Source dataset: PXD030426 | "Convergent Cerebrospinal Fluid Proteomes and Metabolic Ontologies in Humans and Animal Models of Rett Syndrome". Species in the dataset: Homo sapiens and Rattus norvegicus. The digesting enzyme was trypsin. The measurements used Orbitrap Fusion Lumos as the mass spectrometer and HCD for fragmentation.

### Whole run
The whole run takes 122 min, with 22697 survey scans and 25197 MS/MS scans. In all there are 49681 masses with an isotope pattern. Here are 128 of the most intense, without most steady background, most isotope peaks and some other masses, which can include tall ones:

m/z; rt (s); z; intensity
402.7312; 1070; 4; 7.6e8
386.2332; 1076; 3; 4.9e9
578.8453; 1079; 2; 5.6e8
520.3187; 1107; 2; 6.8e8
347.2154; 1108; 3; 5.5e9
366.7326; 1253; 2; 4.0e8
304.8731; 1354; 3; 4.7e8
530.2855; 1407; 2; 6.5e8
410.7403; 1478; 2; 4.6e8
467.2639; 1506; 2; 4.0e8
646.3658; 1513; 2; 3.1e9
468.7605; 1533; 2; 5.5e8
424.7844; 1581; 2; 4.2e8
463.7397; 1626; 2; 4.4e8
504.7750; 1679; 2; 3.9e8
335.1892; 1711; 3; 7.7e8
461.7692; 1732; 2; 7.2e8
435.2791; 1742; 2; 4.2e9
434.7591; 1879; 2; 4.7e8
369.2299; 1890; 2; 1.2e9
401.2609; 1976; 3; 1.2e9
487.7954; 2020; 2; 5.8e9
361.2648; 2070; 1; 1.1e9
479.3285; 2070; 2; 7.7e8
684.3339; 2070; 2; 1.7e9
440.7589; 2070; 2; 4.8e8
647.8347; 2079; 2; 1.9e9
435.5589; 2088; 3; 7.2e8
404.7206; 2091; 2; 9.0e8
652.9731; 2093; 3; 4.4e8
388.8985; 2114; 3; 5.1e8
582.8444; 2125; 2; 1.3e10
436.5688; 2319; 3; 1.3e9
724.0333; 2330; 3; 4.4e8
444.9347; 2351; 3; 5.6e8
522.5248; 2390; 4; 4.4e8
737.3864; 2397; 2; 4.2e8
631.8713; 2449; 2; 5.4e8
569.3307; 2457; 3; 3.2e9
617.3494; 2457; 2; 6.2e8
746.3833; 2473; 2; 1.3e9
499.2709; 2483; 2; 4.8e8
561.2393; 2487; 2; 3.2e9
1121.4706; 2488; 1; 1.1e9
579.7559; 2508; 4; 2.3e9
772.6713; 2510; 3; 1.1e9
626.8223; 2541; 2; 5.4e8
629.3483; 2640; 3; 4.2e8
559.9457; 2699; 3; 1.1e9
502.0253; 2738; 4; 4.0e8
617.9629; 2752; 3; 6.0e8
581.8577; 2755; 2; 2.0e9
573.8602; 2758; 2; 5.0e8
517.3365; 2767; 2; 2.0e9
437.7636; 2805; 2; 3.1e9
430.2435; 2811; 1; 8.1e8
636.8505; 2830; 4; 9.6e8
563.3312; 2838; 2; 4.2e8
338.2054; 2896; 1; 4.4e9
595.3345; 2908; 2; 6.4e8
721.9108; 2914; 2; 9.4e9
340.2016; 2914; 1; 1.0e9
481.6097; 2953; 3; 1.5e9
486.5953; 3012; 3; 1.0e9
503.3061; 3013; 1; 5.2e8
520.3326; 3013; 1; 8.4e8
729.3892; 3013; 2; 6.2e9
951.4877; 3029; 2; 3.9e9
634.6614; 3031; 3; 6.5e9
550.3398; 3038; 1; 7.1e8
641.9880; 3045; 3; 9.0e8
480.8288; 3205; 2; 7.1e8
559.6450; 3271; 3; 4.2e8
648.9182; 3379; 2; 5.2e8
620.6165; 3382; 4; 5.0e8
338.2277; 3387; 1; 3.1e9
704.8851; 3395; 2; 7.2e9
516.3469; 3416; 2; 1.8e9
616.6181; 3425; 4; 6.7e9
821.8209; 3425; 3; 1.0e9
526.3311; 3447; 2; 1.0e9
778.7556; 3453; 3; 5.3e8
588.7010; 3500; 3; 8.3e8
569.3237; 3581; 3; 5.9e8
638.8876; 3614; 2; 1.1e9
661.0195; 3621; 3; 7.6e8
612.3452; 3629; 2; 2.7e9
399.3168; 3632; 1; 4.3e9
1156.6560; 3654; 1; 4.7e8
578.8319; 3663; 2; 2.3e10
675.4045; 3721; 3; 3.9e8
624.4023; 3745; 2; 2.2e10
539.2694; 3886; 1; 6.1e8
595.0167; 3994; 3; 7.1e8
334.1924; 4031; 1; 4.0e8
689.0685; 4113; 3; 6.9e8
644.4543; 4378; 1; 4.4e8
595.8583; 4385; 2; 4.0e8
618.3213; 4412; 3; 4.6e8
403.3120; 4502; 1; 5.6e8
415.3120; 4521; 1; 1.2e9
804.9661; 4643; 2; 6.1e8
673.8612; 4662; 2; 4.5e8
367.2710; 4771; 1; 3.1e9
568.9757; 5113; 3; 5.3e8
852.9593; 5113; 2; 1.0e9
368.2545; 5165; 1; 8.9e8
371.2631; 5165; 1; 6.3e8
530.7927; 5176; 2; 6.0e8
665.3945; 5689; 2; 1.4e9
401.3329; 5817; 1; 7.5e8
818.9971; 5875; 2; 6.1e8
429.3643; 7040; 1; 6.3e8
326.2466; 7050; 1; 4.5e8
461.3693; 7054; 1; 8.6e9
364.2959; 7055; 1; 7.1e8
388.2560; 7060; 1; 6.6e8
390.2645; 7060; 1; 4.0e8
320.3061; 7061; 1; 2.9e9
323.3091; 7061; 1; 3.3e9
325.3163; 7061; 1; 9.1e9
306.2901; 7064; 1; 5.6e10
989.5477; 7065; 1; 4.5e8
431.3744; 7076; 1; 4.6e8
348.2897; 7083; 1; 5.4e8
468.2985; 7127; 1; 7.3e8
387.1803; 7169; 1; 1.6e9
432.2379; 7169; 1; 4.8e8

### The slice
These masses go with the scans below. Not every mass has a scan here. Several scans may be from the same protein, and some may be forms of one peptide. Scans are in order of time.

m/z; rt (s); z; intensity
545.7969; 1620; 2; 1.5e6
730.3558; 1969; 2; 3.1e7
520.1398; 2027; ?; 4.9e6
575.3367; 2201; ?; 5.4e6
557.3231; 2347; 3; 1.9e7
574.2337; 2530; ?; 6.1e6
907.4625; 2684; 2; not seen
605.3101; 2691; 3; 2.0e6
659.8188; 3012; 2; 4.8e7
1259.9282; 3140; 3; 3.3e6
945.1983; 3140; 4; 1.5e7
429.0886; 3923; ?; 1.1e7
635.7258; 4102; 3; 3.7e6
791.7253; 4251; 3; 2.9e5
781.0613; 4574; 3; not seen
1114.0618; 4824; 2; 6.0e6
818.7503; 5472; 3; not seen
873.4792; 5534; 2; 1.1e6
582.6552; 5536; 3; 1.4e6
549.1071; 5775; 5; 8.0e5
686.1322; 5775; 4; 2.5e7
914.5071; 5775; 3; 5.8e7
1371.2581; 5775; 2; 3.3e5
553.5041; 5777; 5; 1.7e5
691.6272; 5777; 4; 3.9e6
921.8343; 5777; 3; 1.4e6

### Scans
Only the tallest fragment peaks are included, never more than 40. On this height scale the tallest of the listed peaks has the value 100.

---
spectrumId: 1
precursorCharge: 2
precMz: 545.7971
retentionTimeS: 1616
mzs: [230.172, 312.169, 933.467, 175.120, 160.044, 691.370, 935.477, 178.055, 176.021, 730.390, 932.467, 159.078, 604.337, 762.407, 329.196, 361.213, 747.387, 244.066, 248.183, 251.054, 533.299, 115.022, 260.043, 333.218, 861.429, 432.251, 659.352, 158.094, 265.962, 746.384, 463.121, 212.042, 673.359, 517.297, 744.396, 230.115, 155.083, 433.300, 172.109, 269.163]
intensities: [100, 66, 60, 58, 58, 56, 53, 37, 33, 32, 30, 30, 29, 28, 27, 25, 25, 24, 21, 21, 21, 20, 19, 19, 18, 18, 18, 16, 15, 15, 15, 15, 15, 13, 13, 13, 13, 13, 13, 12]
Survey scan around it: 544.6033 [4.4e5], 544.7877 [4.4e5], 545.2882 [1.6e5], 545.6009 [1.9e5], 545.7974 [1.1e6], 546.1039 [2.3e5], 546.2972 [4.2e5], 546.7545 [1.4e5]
Annotated peaks: {"175.12": "y1+", "329.20": "y3+", "659.35": "y7+", "730.39": "y8+", "361.21": "b1+", "432.25": "b2+", "533.30": "b3+", "604.34": "b4+", "691.37": "b5+", "762.41": "b6+", "158.09": "y1-NH3+", "312.17": "y3-NH3+", "673.36": "b5-H2O+", "744.40": "b6-H2O+", "333.22": "a1+", "230.12": "internal ASA", "230.17": "whole tag"}
Peptide call: [+229.1629]-MATASAPGR (99%)
Source protein: Fibulin-7 (FBLN7, Q53RD9, Homo sapiens)

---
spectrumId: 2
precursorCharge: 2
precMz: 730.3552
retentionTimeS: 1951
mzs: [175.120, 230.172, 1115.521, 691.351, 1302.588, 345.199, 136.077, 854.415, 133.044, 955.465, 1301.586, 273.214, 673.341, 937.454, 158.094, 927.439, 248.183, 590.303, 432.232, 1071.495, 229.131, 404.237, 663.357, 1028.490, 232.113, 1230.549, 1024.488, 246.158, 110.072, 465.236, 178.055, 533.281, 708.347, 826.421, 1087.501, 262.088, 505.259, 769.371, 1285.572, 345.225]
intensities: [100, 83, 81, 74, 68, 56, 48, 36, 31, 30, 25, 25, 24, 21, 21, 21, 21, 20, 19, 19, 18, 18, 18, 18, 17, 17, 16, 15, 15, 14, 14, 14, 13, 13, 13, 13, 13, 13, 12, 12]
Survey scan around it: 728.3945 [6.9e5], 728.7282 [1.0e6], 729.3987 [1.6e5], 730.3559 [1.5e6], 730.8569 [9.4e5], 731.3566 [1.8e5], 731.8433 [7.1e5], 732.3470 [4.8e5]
Annotated peaks: {"175.12": "y1+", "246.16": "y2+", "345.23": "y3+", "505.26": "y4+", "769.37": "y6+", "927.44": "y8+", "1028.49": "y9+", "1115.52": "y10+", "345.20": "b1+", "432.23": "b2+", "533.28": "b3+", "590.30": "b4+", "691.35": "b5+", "854.42": "b6+", "955.47": "b7+", "158.09": "y1-NH3+", "229.13": "y2-NH3+", "673.34": "b5-H2O+", "937.45": "b7-H2O+", "404.24": "a2+", "663.36": "a5+", "826.42": "a6+", "262.09": "internal TC[+57.0215]", "133.04": "Imm-C(cam)", "136.08": "Imm-Y", "230.17": "whole tag"}
Peptide call: [+229.1629]-DSTGTYTC[+57.0215]VAR (99%)
Source protein: Neuronal cell adhesion molecule (NRCAM, Q92823, Homo sapiens)

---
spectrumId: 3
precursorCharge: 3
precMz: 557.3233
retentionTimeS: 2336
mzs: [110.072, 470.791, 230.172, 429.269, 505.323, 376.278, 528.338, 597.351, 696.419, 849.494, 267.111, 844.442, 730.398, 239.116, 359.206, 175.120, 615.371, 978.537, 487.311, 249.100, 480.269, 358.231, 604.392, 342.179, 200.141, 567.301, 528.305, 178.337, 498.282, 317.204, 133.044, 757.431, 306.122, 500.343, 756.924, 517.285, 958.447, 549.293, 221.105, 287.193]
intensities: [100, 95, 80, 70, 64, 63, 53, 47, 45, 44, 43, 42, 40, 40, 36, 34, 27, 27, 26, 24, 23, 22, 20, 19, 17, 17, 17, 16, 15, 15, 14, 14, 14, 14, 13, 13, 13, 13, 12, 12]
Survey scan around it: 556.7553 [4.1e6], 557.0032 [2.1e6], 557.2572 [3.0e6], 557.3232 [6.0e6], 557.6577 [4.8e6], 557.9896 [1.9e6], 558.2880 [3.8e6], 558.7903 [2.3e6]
Annotated peaks: {"175.12": "y1+", "359.21": "y3+", "470.79": "y8++", "528.31": "y9++", "287.19": "b1+", "358.23": "b2+", "429.27": "b3+", "528.34": "b4+", "615.37": "b5+", "730.40": "b6+", "844.44": "b7+", "342.18": "y3-NH3+", "498.28": "y4-NH3+", "696.42": "y6-NH3+", "500.34": "a4+", "230.17": "whole tag"}
Peptide call: [+229.1629]-GAAVSN[+0.9840]NIVVRPSR (98%)
Source protein: Neuronal cell adhesion molecule (NRCAM, Q92823, Homo sapiens)

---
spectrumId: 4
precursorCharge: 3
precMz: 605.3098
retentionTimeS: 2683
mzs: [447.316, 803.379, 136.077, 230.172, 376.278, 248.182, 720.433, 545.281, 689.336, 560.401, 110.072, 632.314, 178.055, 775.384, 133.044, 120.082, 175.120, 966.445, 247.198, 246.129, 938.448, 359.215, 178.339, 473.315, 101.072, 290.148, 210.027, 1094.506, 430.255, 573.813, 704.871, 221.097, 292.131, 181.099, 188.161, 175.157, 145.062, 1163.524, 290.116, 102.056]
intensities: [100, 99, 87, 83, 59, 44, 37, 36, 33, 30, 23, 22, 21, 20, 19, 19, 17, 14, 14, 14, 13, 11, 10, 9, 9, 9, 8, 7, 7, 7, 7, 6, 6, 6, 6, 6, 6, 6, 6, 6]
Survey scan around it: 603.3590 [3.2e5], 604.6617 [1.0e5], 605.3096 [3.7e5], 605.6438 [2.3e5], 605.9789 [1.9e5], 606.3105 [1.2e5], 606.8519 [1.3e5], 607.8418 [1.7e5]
Annotated peaks: {"376.28": "y1+", "447.32": "y2+", "560.40": "y3+", "720.43": "y4+", "359.22": "b1+", "430.26": "b2+", "545.28": "b3+", "632.31": "b4+", "689.34": "b5+", "803.38": "b6+", "966.45": "b7+", "1094.51": "b8+", "775.38": "a6+", "938.45": "a7+", "145.06": "internal SG", "292.13": "internal YQ", "101.07": "Imm-Q", "102.06": "Imm-E", "133.04": "Imm-C(cam)", "136.08": "Imm-Y", "230.17": "whole tag"}
Peptide call: [+229.1629]-EADSGNYQC[+57.0215]IAK[+229.1629] (99%)
Source protein: Neuronal cell adhesion molecule (NRCAM, Q92823, Homo sapiens)

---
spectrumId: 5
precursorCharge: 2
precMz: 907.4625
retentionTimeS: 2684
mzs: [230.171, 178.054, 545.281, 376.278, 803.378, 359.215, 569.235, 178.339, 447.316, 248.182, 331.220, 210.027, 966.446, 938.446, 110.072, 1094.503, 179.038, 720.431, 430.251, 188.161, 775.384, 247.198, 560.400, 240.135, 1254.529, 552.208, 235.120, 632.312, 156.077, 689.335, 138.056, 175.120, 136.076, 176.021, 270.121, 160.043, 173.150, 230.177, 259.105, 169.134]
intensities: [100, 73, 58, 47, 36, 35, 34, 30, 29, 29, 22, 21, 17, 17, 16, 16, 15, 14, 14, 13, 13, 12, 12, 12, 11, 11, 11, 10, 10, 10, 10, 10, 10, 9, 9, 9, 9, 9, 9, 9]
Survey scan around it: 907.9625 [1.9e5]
Same neutral mass as scan 4, at another charge and at about the same time. Recurring here: scan 4's b5+, b6+, b7+, b8+, y1+, y2+, y3+ and y4+.
Annotated peaks: {"376.28": "y1+", "447.32": "y2+", "560.40": "y3+", "720.43": "y4+", "359.22": "b1+", "430.25": "b2+", "545.28": "b3+", "632.31": "b4+", "689.34": "b5+", "803.38": "b6+", "966.45": "b7+", "1094.50": "b8+", "1254.53": "b9+", "331.22": "a1+", "775.38": "a6+", "938.45": "a7+", "259.11": "internal SGN", "136.08": "Imm-Y", "230.17": "whole tag"}
Peptide call: [+229.1629]-EADSGNYQC[+57.0215]IAK[+229.1629] (99%)
Source protein: Neuronal cell adhesion molecule (NRCAM, Q92823, Homo sapiens)

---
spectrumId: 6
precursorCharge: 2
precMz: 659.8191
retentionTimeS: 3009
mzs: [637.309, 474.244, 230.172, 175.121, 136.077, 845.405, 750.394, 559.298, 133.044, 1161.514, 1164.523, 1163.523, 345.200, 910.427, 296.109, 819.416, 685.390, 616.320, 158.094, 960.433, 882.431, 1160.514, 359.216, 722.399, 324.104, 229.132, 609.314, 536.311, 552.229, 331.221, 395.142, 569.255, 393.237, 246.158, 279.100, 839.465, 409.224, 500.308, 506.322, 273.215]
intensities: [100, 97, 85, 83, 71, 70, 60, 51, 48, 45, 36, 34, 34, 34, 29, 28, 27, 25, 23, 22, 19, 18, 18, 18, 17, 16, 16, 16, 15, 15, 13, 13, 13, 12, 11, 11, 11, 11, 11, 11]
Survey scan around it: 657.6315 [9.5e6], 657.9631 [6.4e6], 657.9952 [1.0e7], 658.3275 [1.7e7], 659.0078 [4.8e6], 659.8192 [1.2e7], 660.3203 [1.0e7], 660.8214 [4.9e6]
Annotated peaks: {"175.12": "y1+", "246.16": "y2+", "409.22": "y3+", "569.26": "y4+", "845.41": "y6+", "960.43": "y7+", "359.22": "b1+", "474.24": "b2+", "637.31": "b3+", "750.39": "b4+", "910.43": "b5+", "158.09": "y1-NH3+", "229.13": "y2-NH3+", "552.23": "y4-NH3+", "331.22": "a1+", "609.31": "a3+", "722.40": "a4+", "882.43": "a5+", "279.10": "internal DY", "296.11": "internal C[+57.0215]Y-CO", "324.10": "internal C[+57.0215]Y", "395.14": "internal C[+57.0215]YA", "133.04": "Imm-C(cam)", "136.08": "Imm-Y", "230.17": "whole tag"}
Peptide call: [+229.1629]-EDYIC[+57.0215]YAR (99%)
Source protein: Neuronal cell adhesion molecule (NRCAM, Q92823, Homo sapiens)

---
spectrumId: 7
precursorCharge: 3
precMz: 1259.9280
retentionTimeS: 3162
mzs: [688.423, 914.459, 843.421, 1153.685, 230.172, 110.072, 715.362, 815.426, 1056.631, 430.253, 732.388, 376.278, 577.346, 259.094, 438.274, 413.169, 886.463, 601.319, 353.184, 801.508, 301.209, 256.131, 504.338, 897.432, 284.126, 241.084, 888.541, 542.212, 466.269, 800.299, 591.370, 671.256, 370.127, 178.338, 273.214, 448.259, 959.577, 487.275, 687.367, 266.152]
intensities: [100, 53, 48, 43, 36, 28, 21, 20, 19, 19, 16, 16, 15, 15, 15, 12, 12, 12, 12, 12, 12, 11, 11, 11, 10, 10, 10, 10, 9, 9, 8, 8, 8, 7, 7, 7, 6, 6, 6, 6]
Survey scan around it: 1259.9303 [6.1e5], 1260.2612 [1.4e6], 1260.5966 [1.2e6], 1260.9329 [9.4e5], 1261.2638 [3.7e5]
Annotated peaks: {"376.28": "y1+", "504.34": "y2+", "591.37": "y3+", "688.42": "y4+", "801.51": "y5+", "888.54": "y6+", "959.58": "y7+", "1056.63": "y8+", "1153.69": "y9+", "577.35": "y9++", "301.21": "b1+", "430.25": "b2+", "487.28": "b3+", "601.32": "b4+", "715.36": "b5+", "843.42": "b6+", "914.46": "b7+", "897.43": "b7-NH3+", "273.21": "a1+", "687.37": "a5+", "815.43": "a6+", "886.46": "a7+", "241.08": "internal EE-H2O", "256.13": "internal PAS", "259.09": "internal EE", "266.15": "internal PPA", "284.13": "internal PGE", "353.18": "internal PPAS", "413.17": "internal PGEE", "466.27": "internal PPASL", "542.21": "internal PGEEE", "671.26": "internal PGEEEE", "110.07": "Imm-H", "230.17": "whole tag"}
Peptide call: [+229.1629]-AEGNNQAPGEEEEEEEEATNTHPPASLPSQK[+229.1629] (99%)
Source protein: Chromogranin-A (CHGA, P10645, Homo sapiens)

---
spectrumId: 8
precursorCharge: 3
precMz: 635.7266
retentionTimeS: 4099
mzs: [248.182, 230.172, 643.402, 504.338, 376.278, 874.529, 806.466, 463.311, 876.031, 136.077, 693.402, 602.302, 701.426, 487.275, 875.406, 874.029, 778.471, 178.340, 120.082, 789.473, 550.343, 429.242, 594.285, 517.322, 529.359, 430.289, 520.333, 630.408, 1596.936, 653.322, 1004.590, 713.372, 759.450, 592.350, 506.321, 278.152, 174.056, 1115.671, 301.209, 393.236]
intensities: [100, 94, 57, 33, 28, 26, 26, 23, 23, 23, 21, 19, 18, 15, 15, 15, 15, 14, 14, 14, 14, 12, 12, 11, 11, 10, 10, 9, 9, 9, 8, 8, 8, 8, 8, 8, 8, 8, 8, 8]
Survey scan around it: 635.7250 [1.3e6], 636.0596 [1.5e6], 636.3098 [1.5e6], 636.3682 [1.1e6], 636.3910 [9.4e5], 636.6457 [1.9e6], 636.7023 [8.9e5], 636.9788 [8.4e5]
Annotated peaks: {"376.28": "y1+", "504.34": "y3+", "789.47": "y6+", "517.32": "b3+", "630.41": "b4+", "759.45": "b5+", "701.43": "b9++", "430.29": "y2-NH3+", "550.34": "b6-NH3++", "230.17": "whole tag"}
Peptide call: [+229.1629]-SSLLEK[+229.1629]GLDGAK[+229.1629] (99%)
Source protein: Dermcidin (DCD, P81605, Homo sapiens)

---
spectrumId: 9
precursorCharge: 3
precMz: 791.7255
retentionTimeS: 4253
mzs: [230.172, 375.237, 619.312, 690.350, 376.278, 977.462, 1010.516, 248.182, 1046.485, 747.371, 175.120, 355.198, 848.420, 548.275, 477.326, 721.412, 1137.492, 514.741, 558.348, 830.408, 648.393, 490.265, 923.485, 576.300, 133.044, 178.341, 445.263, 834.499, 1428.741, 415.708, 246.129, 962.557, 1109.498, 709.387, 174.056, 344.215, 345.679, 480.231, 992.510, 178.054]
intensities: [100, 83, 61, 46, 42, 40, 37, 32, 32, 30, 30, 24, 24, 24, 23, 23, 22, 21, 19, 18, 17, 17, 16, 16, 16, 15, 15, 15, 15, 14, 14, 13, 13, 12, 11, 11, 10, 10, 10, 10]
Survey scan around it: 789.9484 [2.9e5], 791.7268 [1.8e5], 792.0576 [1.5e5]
Annotated peaks: {"376.28": "y1+", "477.33": "y2+", "648.39": "y4+", "923.49": "y6+", "1010.52": "y7+", "548.28": "b3+", "619.31": "b4+", "690.35": "b5+", "747.37": "b6+", "848.42": "b7+", "977.46": "b8+", "1137.49": "b9+", "992.51": "y7-H2O+", "830.41": "b7-H2O+", "1109.50": "a9+", "133.04": "Imm-C(cam)", "230.17": "whole tag"}
Peptide call: [+229.1629]-SC[+57.0215]AAAGTEC[+57.0215]LISGW[+31.9898]GNTK[+229.1629] (90%)
Source protein: Trypsin (P00761, Sus scrofa), a common contaminant

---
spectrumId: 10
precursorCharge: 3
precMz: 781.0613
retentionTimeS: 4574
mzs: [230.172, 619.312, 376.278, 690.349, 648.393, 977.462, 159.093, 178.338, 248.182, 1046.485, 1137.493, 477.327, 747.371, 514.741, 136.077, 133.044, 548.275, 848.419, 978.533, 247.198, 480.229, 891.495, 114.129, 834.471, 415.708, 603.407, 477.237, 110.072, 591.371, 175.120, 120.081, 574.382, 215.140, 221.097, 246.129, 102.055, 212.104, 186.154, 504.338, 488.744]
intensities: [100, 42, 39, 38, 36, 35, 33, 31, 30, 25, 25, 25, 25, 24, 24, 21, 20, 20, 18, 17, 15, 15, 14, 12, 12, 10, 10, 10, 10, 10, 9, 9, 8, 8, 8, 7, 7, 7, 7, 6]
Compared with scan 9, this peptide measures about 31.99 Da lighter. Recurring here: that scan's b5+, b6+, b7+, b8+, b9+, y1+, y2+ and y4+. Shifted by that mass: that scan's y6+ to 891.50, y7+ to 978.53.
Annotated peaks: {"376.28": "y1+", "477.33": "y2+", "591.37": "y3+", "648.39": "y4+", "834.47": "y5+", "891.50": "y6+", "978.53": "y7+", "477.24": "b2+", "548.28": "b3+", "619.31": "b4+", "690.35": "b5+", "747.37": "b6+", "848.42": "b7+", "977.46": "b8+", "1137.49": "b9+", "102.06": "Imm-E", "133.04": "Imm-C(cam)", "159.09": "Imm-W", "230.17": "whole tag"}
Peptide call: [+229.1629]-SC[+57.0215]AAAGTEC[+57.0215]LISGWGNTK[+229.1629] (99%)
Source protein: Trypsin (P00761, Sus scrofa), a common contaminant

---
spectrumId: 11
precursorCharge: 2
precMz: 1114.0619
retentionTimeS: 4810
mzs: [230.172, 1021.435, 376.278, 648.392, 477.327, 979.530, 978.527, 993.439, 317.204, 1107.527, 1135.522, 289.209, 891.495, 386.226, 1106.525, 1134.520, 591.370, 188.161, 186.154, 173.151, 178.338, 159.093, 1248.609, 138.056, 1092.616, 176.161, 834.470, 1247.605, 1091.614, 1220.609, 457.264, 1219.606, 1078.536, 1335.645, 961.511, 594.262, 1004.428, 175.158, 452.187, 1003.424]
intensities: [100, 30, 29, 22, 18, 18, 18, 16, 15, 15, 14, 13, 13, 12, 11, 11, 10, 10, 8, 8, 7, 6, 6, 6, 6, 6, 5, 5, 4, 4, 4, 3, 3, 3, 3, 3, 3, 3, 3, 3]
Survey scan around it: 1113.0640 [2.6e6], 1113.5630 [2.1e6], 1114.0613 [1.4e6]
Against scan 10, the neutral mass is about 114.05 Da lighter. Recurring here: scan 10's y1+, y2+, y3+, y4+, y5+, y6+ and y7+.
Annotated peaks: {"376.28": "y1+", "477.33": "y2+", "591.37": "y3+", "648.39": "y4+", "834.47": "y5+", "891.50": "y6+", "978.53": "y7+", "1091.61": "y8+", "317.20": "b1+", "289.21": "a1+", "159.09": "Imm-W", "230.17": "whole tag", "979.53": "y7+ M+1"}
Peptide call: [+229.1629]-SCAAAGTECLISGWGNTK[+229.1629] (99%)
Source protein: Trypsin (P00761, Sus scrofa), a common contaminant

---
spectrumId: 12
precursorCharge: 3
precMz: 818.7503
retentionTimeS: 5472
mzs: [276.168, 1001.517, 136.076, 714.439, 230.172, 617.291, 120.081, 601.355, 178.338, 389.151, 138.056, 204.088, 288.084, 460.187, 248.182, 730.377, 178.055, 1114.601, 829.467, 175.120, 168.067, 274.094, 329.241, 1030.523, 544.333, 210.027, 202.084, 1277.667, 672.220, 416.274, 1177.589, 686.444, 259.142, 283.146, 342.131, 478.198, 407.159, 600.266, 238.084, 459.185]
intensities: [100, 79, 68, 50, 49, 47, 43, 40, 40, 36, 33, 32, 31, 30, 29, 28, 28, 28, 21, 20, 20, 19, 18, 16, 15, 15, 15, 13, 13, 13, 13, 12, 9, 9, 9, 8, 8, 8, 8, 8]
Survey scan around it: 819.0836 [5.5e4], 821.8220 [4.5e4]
Annotated peaks: {"175.12": "y1+", "276.17": "y2+", "617.29": "y5+", "730.38": "y6+", "1030.52": "y9+", "1177.59": "y10+", "329.24": "b1+", "416.27": "b2+", "544.33": "b3+", "601.36": "b4+", "714.44": "b5+", "829.47": "b6+", "1001.52": "b8+", "1114.60": "b9+", "1277.67": "b10+", "259.14": "y2-NH3+", "600.27": "y5-NH3+", "686.44": "a5+", "202.08": "internal SN", "288.08": "internal N[+0.9840]GD", "342.13": "internal PED", "120.08": "Imm-F", "136.08": "Imm-Y", "230.17": "whole tag"}
Peptide call: [+229.1629]-VSQGLN[+0.9840]GDLYFSNVLPEDTR (99%)
Source protein: Neuronal cell adhesion molecule (NRCAM, Q92823, Homo sapiens)

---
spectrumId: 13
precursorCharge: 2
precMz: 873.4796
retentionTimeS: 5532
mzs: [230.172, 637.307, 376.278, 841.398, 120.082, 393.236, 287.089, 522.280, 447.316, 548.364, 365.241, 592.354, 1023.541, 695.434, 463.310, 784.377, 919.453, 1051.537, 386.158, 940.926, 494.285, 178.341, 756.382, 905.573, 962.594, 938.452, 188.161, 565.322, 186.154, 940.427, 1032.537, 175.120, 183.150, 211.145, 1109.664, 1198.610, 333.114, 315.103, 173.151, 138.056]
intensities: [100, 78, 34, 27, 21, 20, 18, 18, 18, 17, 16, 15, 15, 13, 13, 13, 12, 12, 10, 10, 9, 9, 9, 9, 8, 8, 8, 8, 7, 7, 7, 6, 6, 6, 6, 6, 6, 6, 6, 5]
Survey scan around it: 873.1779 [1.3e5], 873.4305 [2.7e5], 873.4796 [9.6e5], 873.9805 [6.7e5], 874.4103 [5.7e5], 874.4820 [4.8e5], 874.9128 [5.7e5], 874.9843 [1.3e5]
Annotated peaks: {"376.28": "y1+", "447.32": "y2+", "548.36": "y3+", "695.43": "y4+", "905.57": "y6+", "962.59": "y7+", "1109.66": "y8+", "393.24": "b1+", "522.28": "b2+", "637.31": "b3+", "784.38": "b4+", "841.40": "b5+", "938.45": "b6+", "1051.54": "b7+", "1198.61": "b8+", "365.24": "a1+", "494.29": "a2+", "756.38": "a4+", "1023.54": "a7+", "183.15": "internal PL-CO", "211.15": "internal PL", "120.08": "Imm-F", "230.17": "whole tag"}
Peptide call: [+229.1629]-YEDFGPLFTAK[+229.1629] (99%)
Source protein: Plasma alpha-L-fucosidase (FUCA2, Q9BTY2, Homo sapiens)

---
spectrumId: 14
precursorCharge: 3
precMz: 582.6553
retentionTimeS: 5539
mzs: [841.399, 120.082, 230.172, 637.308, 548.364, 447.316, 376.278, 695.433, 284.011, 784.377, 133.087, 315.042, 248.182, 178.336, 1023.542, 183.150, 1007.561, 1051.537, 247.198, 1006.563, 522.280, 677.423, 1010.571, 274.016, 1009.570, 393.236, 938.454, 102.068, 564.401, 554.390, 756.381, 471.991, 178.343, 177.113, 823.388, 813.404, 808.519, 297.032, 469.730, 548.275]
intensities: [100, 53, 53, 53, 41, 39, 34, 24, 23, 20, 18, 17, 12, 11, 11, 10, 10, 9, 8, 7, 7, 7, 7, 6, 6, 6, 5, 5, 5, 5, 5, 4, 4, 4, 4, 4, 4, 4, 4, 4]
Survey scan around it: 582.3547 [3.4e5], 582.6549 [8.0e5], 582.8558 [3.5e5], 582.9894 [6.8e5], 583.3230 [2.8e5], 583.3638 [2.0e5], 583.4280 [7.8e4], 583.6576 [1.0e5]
The same neutral mass as scan 13, in a different charge state and at about the same time. The peaks in common include scan 13's b4+, b5+, b6+, b7+, y1+, y2+, y3+ and y4+.
Annotated peaks: {"376.28": "y1+", "447.32": "y2+", "548.36": "y3+", "695.43": "y4+", "808.52": "y5+", "393.24": "b1+", "522.28": "b2+", "637.31": "b3+", "784.38": "b4+", "841.40": "b5+", "938.45": "b6+", "1051.54": "b7+", "677.42": "y4-H2O+", "823.39": "b5-H2O+", "756.38": "a4+", "813.40": "a5+", "1023.54": "a7+", "120.08": "Imm-F", "230.17": "whole tag"}
Peptide call: [+229.1629]-YEDFGPLFTAK[+229.1629] (99%)
Source protein: Plasma alpha-L-fucosidase (FUCA2, Q9BTY2, Homo sapiens)

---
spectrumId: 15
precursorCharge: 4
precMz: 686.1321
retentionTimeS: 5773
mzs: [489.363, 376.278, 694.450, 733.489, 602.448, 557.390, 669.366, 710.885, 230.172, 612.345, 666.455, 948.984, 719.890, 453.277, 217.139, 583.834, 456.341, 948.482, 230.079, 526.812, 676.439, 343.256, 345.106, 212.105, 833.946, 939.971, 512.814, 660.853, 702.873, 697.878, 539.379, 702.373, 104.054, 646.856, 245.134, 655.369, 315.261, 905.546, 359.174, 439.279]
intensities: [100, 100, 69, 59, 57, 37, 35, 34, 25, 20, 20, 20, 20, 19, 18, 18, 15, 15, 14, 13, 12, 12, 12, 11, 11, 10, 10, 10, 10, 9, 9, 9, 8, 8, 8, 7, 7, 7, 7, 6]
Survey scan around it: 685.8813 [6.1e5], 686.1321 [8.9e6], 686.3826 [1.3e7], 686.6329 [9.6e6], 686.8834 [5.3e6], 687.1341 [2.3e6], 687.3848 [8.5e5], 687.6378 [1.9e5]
Annotated peaks: {"376.28": "y1+", "489.36": "y2+", "602.45": "y3+", "733.49": "y4+", "343.26": "b1+", "456.34": "b2+", "557.39": "b3+", "694.45": "b4+", "905.55": "b6+", "453.28": "b6++", "526.81": "b7++", "583.83": "b8++", "612.35": "b9++", "669.37": "b10++", "719.89": "b11++", "833.95": "b13++", "948.48": "b15++", "539.38": "b3-H2O+", "676.44": "b4-H2O+", "660.85": "b10-NH3++", "710.89": "b11-H2O++", "939.97": "b15-NH3++", "315.26": "a1+", "666.46": "a4+", "212.11": "internal PN", "217.14": "internal IM-CO", "230.08": "internal DN", "245.13": "internal IM", "345.11": "internal DND", "359.17": "internal PNF", "104.05": "Imm-M", "230.17": "whole tag", "948.98": "b15++ M+1"}
Peptide call: [+229.1629]-IITHPNFNGNTLDNDIMLIK[+229.1629] (99%)
Source protein: Trypsin (P00761, Sus scrofa), a common contaminant

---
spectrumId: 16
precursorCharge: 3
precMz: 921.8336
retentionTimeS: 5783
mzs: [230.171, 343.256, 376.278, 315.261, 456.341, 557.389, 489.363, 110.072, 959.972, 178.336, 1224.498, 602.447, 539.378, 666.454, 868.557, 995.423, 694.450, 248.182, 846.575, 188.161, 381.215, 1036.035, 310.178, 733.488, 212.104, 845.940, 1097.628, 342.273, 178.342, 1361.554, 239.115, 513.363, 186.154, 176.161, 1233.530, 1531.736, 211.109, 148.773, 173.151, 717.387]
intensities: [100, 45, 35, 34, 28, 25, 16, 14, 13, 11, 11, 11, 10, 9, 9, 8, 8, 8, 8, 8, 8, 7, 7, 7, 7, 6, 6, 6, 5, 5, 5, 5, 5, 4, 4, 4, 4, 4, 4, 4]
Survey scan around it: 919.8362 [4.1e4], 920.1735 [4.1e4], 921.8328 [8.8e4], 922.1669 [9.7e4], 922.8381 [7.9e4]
Relative to scan 15, the neutral mass is about 21.98 Da heavier. The peaks in common include that scan's b1+, b2+, b3+, b4+, y1+, y2+, y3+ and y4+.
Annotated peaks: {"376.28": "y1+", "489.36": "y2+", "602.45": "y3+", "733.49": "y4+", "846.58": "y5+", "1097.63": "y7+", "343.26": "b1+", "456.34": "b2+", "557.39": "b3+", "694.45": "b4+", "539.38": "b3-H2O+", "315.26": "a1+", "666.45": "a4+", "212.10": "internal PN", "239.12": "internal TH", "110.07": "Imm-H", "230.17": "whole tag"}
Peptide call: [+229.1629]-IITHPNFNGNTLDNDIMLIK[+229.1629] and a sodium ion in place of a proton (+21.982 Da), position not fixed by the fragments (90%)
Source protein: Trypsin (P00761, Sus scrofa), a common contaminant

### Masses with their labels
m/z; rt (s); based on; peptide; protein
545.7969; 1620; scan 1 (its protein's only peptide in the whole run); [+229.1629]-MATASAPGR; FBLN7 (rests on one peptide)
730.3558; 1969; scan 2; [+229.1629]-DSTGTYTC[+57.0215]VAR; NRCAM
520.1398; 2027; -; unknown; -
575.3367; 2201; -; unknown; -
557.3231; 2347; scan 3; [+229.1629]-GAAVSN[+0.9840]NIVVRPSR; NRCAM
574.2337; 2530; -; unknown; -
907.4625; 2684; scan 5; [+229.1629]-EADSGNYQC[+57.0215]IAK[+229.1629]; NRCAM
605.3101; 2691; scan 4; [+229.1629]-EADSGNYQC[+57.0215]IAK[+229.1629]; NRCAM
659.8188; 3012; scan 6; [+229.1629]-EDYIC[+57.0215]YAR; NRCAM
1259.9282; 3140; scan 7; [+229.1629]-AEGNNQAPGEEEEEEEEATNTHPPASLPSQK[+229.1629]; CHGA
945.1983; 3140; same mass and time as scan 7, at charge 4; [+229.1629]-AEGNNQAPGEEEEEEEEATNTHPPASLPSQK[+229.1629]; CHGA
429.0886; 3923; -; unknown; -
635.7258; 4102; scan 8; [+229.1629]-SSLLEK[+229.1629]GLDGAK[+229.1629]; DCD
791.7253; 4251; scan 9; [+229.1629]-SC[+57.0215]AAAGTEC[+57.0215]LISGW[+31.9898]GNTK[+229.1629]; Trypsin (P00761) of Sus scrofa, a contaminant
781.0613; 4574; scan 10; [+229.1629]-SC[+57.0215]AAAGTEC[+57.0215]LISGWGNTK[+229.1629]; Trypsin (P00761) of Sus scrofa, a contaminant
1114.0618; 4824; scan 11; [+229.1629]-SCAAAGTECLISGWGNTK[+229.1629]; Trypsin (P00761) of Sus scrofa, a contaminant
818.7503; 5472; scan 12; [+229.1629]-VSQGLN[+0.9840]GDLYFSNVLPEDTR; NRCAM
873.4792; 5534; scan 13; [+229.1629]-YEDFGPLFTAK[+229.1629]; FUCA2
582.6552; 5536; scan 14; [+229.1629]-YEDFGPLFTAK[+229.1629]; FUCA2
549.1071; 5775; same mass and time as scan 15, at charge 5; [+229.1629]-IITHPNFNGNTLDNDIMLIK[+229.1629]; Trypsin (P00761) of Sus scrofa, a contaminant
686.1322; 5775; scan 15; [+229.1629]-IITHPNFNGNTLDNDIMLIK[+229.1629]; Trypsin (P00761) of Sus scrofa, a contaminant
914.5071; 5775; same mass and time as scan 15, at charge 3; [+229.1629]-IITHPNFNGNTLDNDIMLIK[+229.1629]; Trypsin (P00761) of Sus scrofa, a contaminant
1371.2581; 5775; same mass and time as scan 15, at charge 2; [+229.1629]-IITHPNFNGNTLDNDIMLIK[+229.1629]; Trypsin (P00761) of Sus scrofa, a contaminant
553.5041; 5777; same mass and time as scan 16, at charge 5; [+229.1629]-IITHPNFNGNTLDNDIMLIK[+229.1629] + a sodium ion in place of a proton (+21.982 Da) (site open); Trypsin (P00761) of Sus scrofa, a contaminant
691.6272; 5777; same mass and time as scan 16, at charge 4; [+229.1629]-IITHPNFNGNTLDNDIMLIK[+229.1629] and a sodium ion in place of a proton (+21.982 Da), position not fixed by the fragments; Trypsin (P00761) of Sus scrofa, a contaminant
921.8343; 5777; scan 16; [+229.1629]-IITHPNFNGNTLDNDIMLIK[+229.1629] and a sodium ion in place of a proton (+21.982 Da), position not fixed by the fragments; Trypsin (P00761) of Sus scrofa, a contaminant

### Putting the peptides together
- Scans 2, 3, 4, 5, 6 and 12: 5 peptides of Neuronal cell adhesion molecule (NRCAM, Q92823, Homo sapiens). These scans cover residues 130-143, 194-221, 332-343 and 518-528 of its 1304 residues.
- Scans 9, 10, 11, 15 and 16: 2 peptides of Trypsin (P00761, Sus scrofa), a common contaminant. These scans cover residues 78-97 and 116-133 of its 231 residues.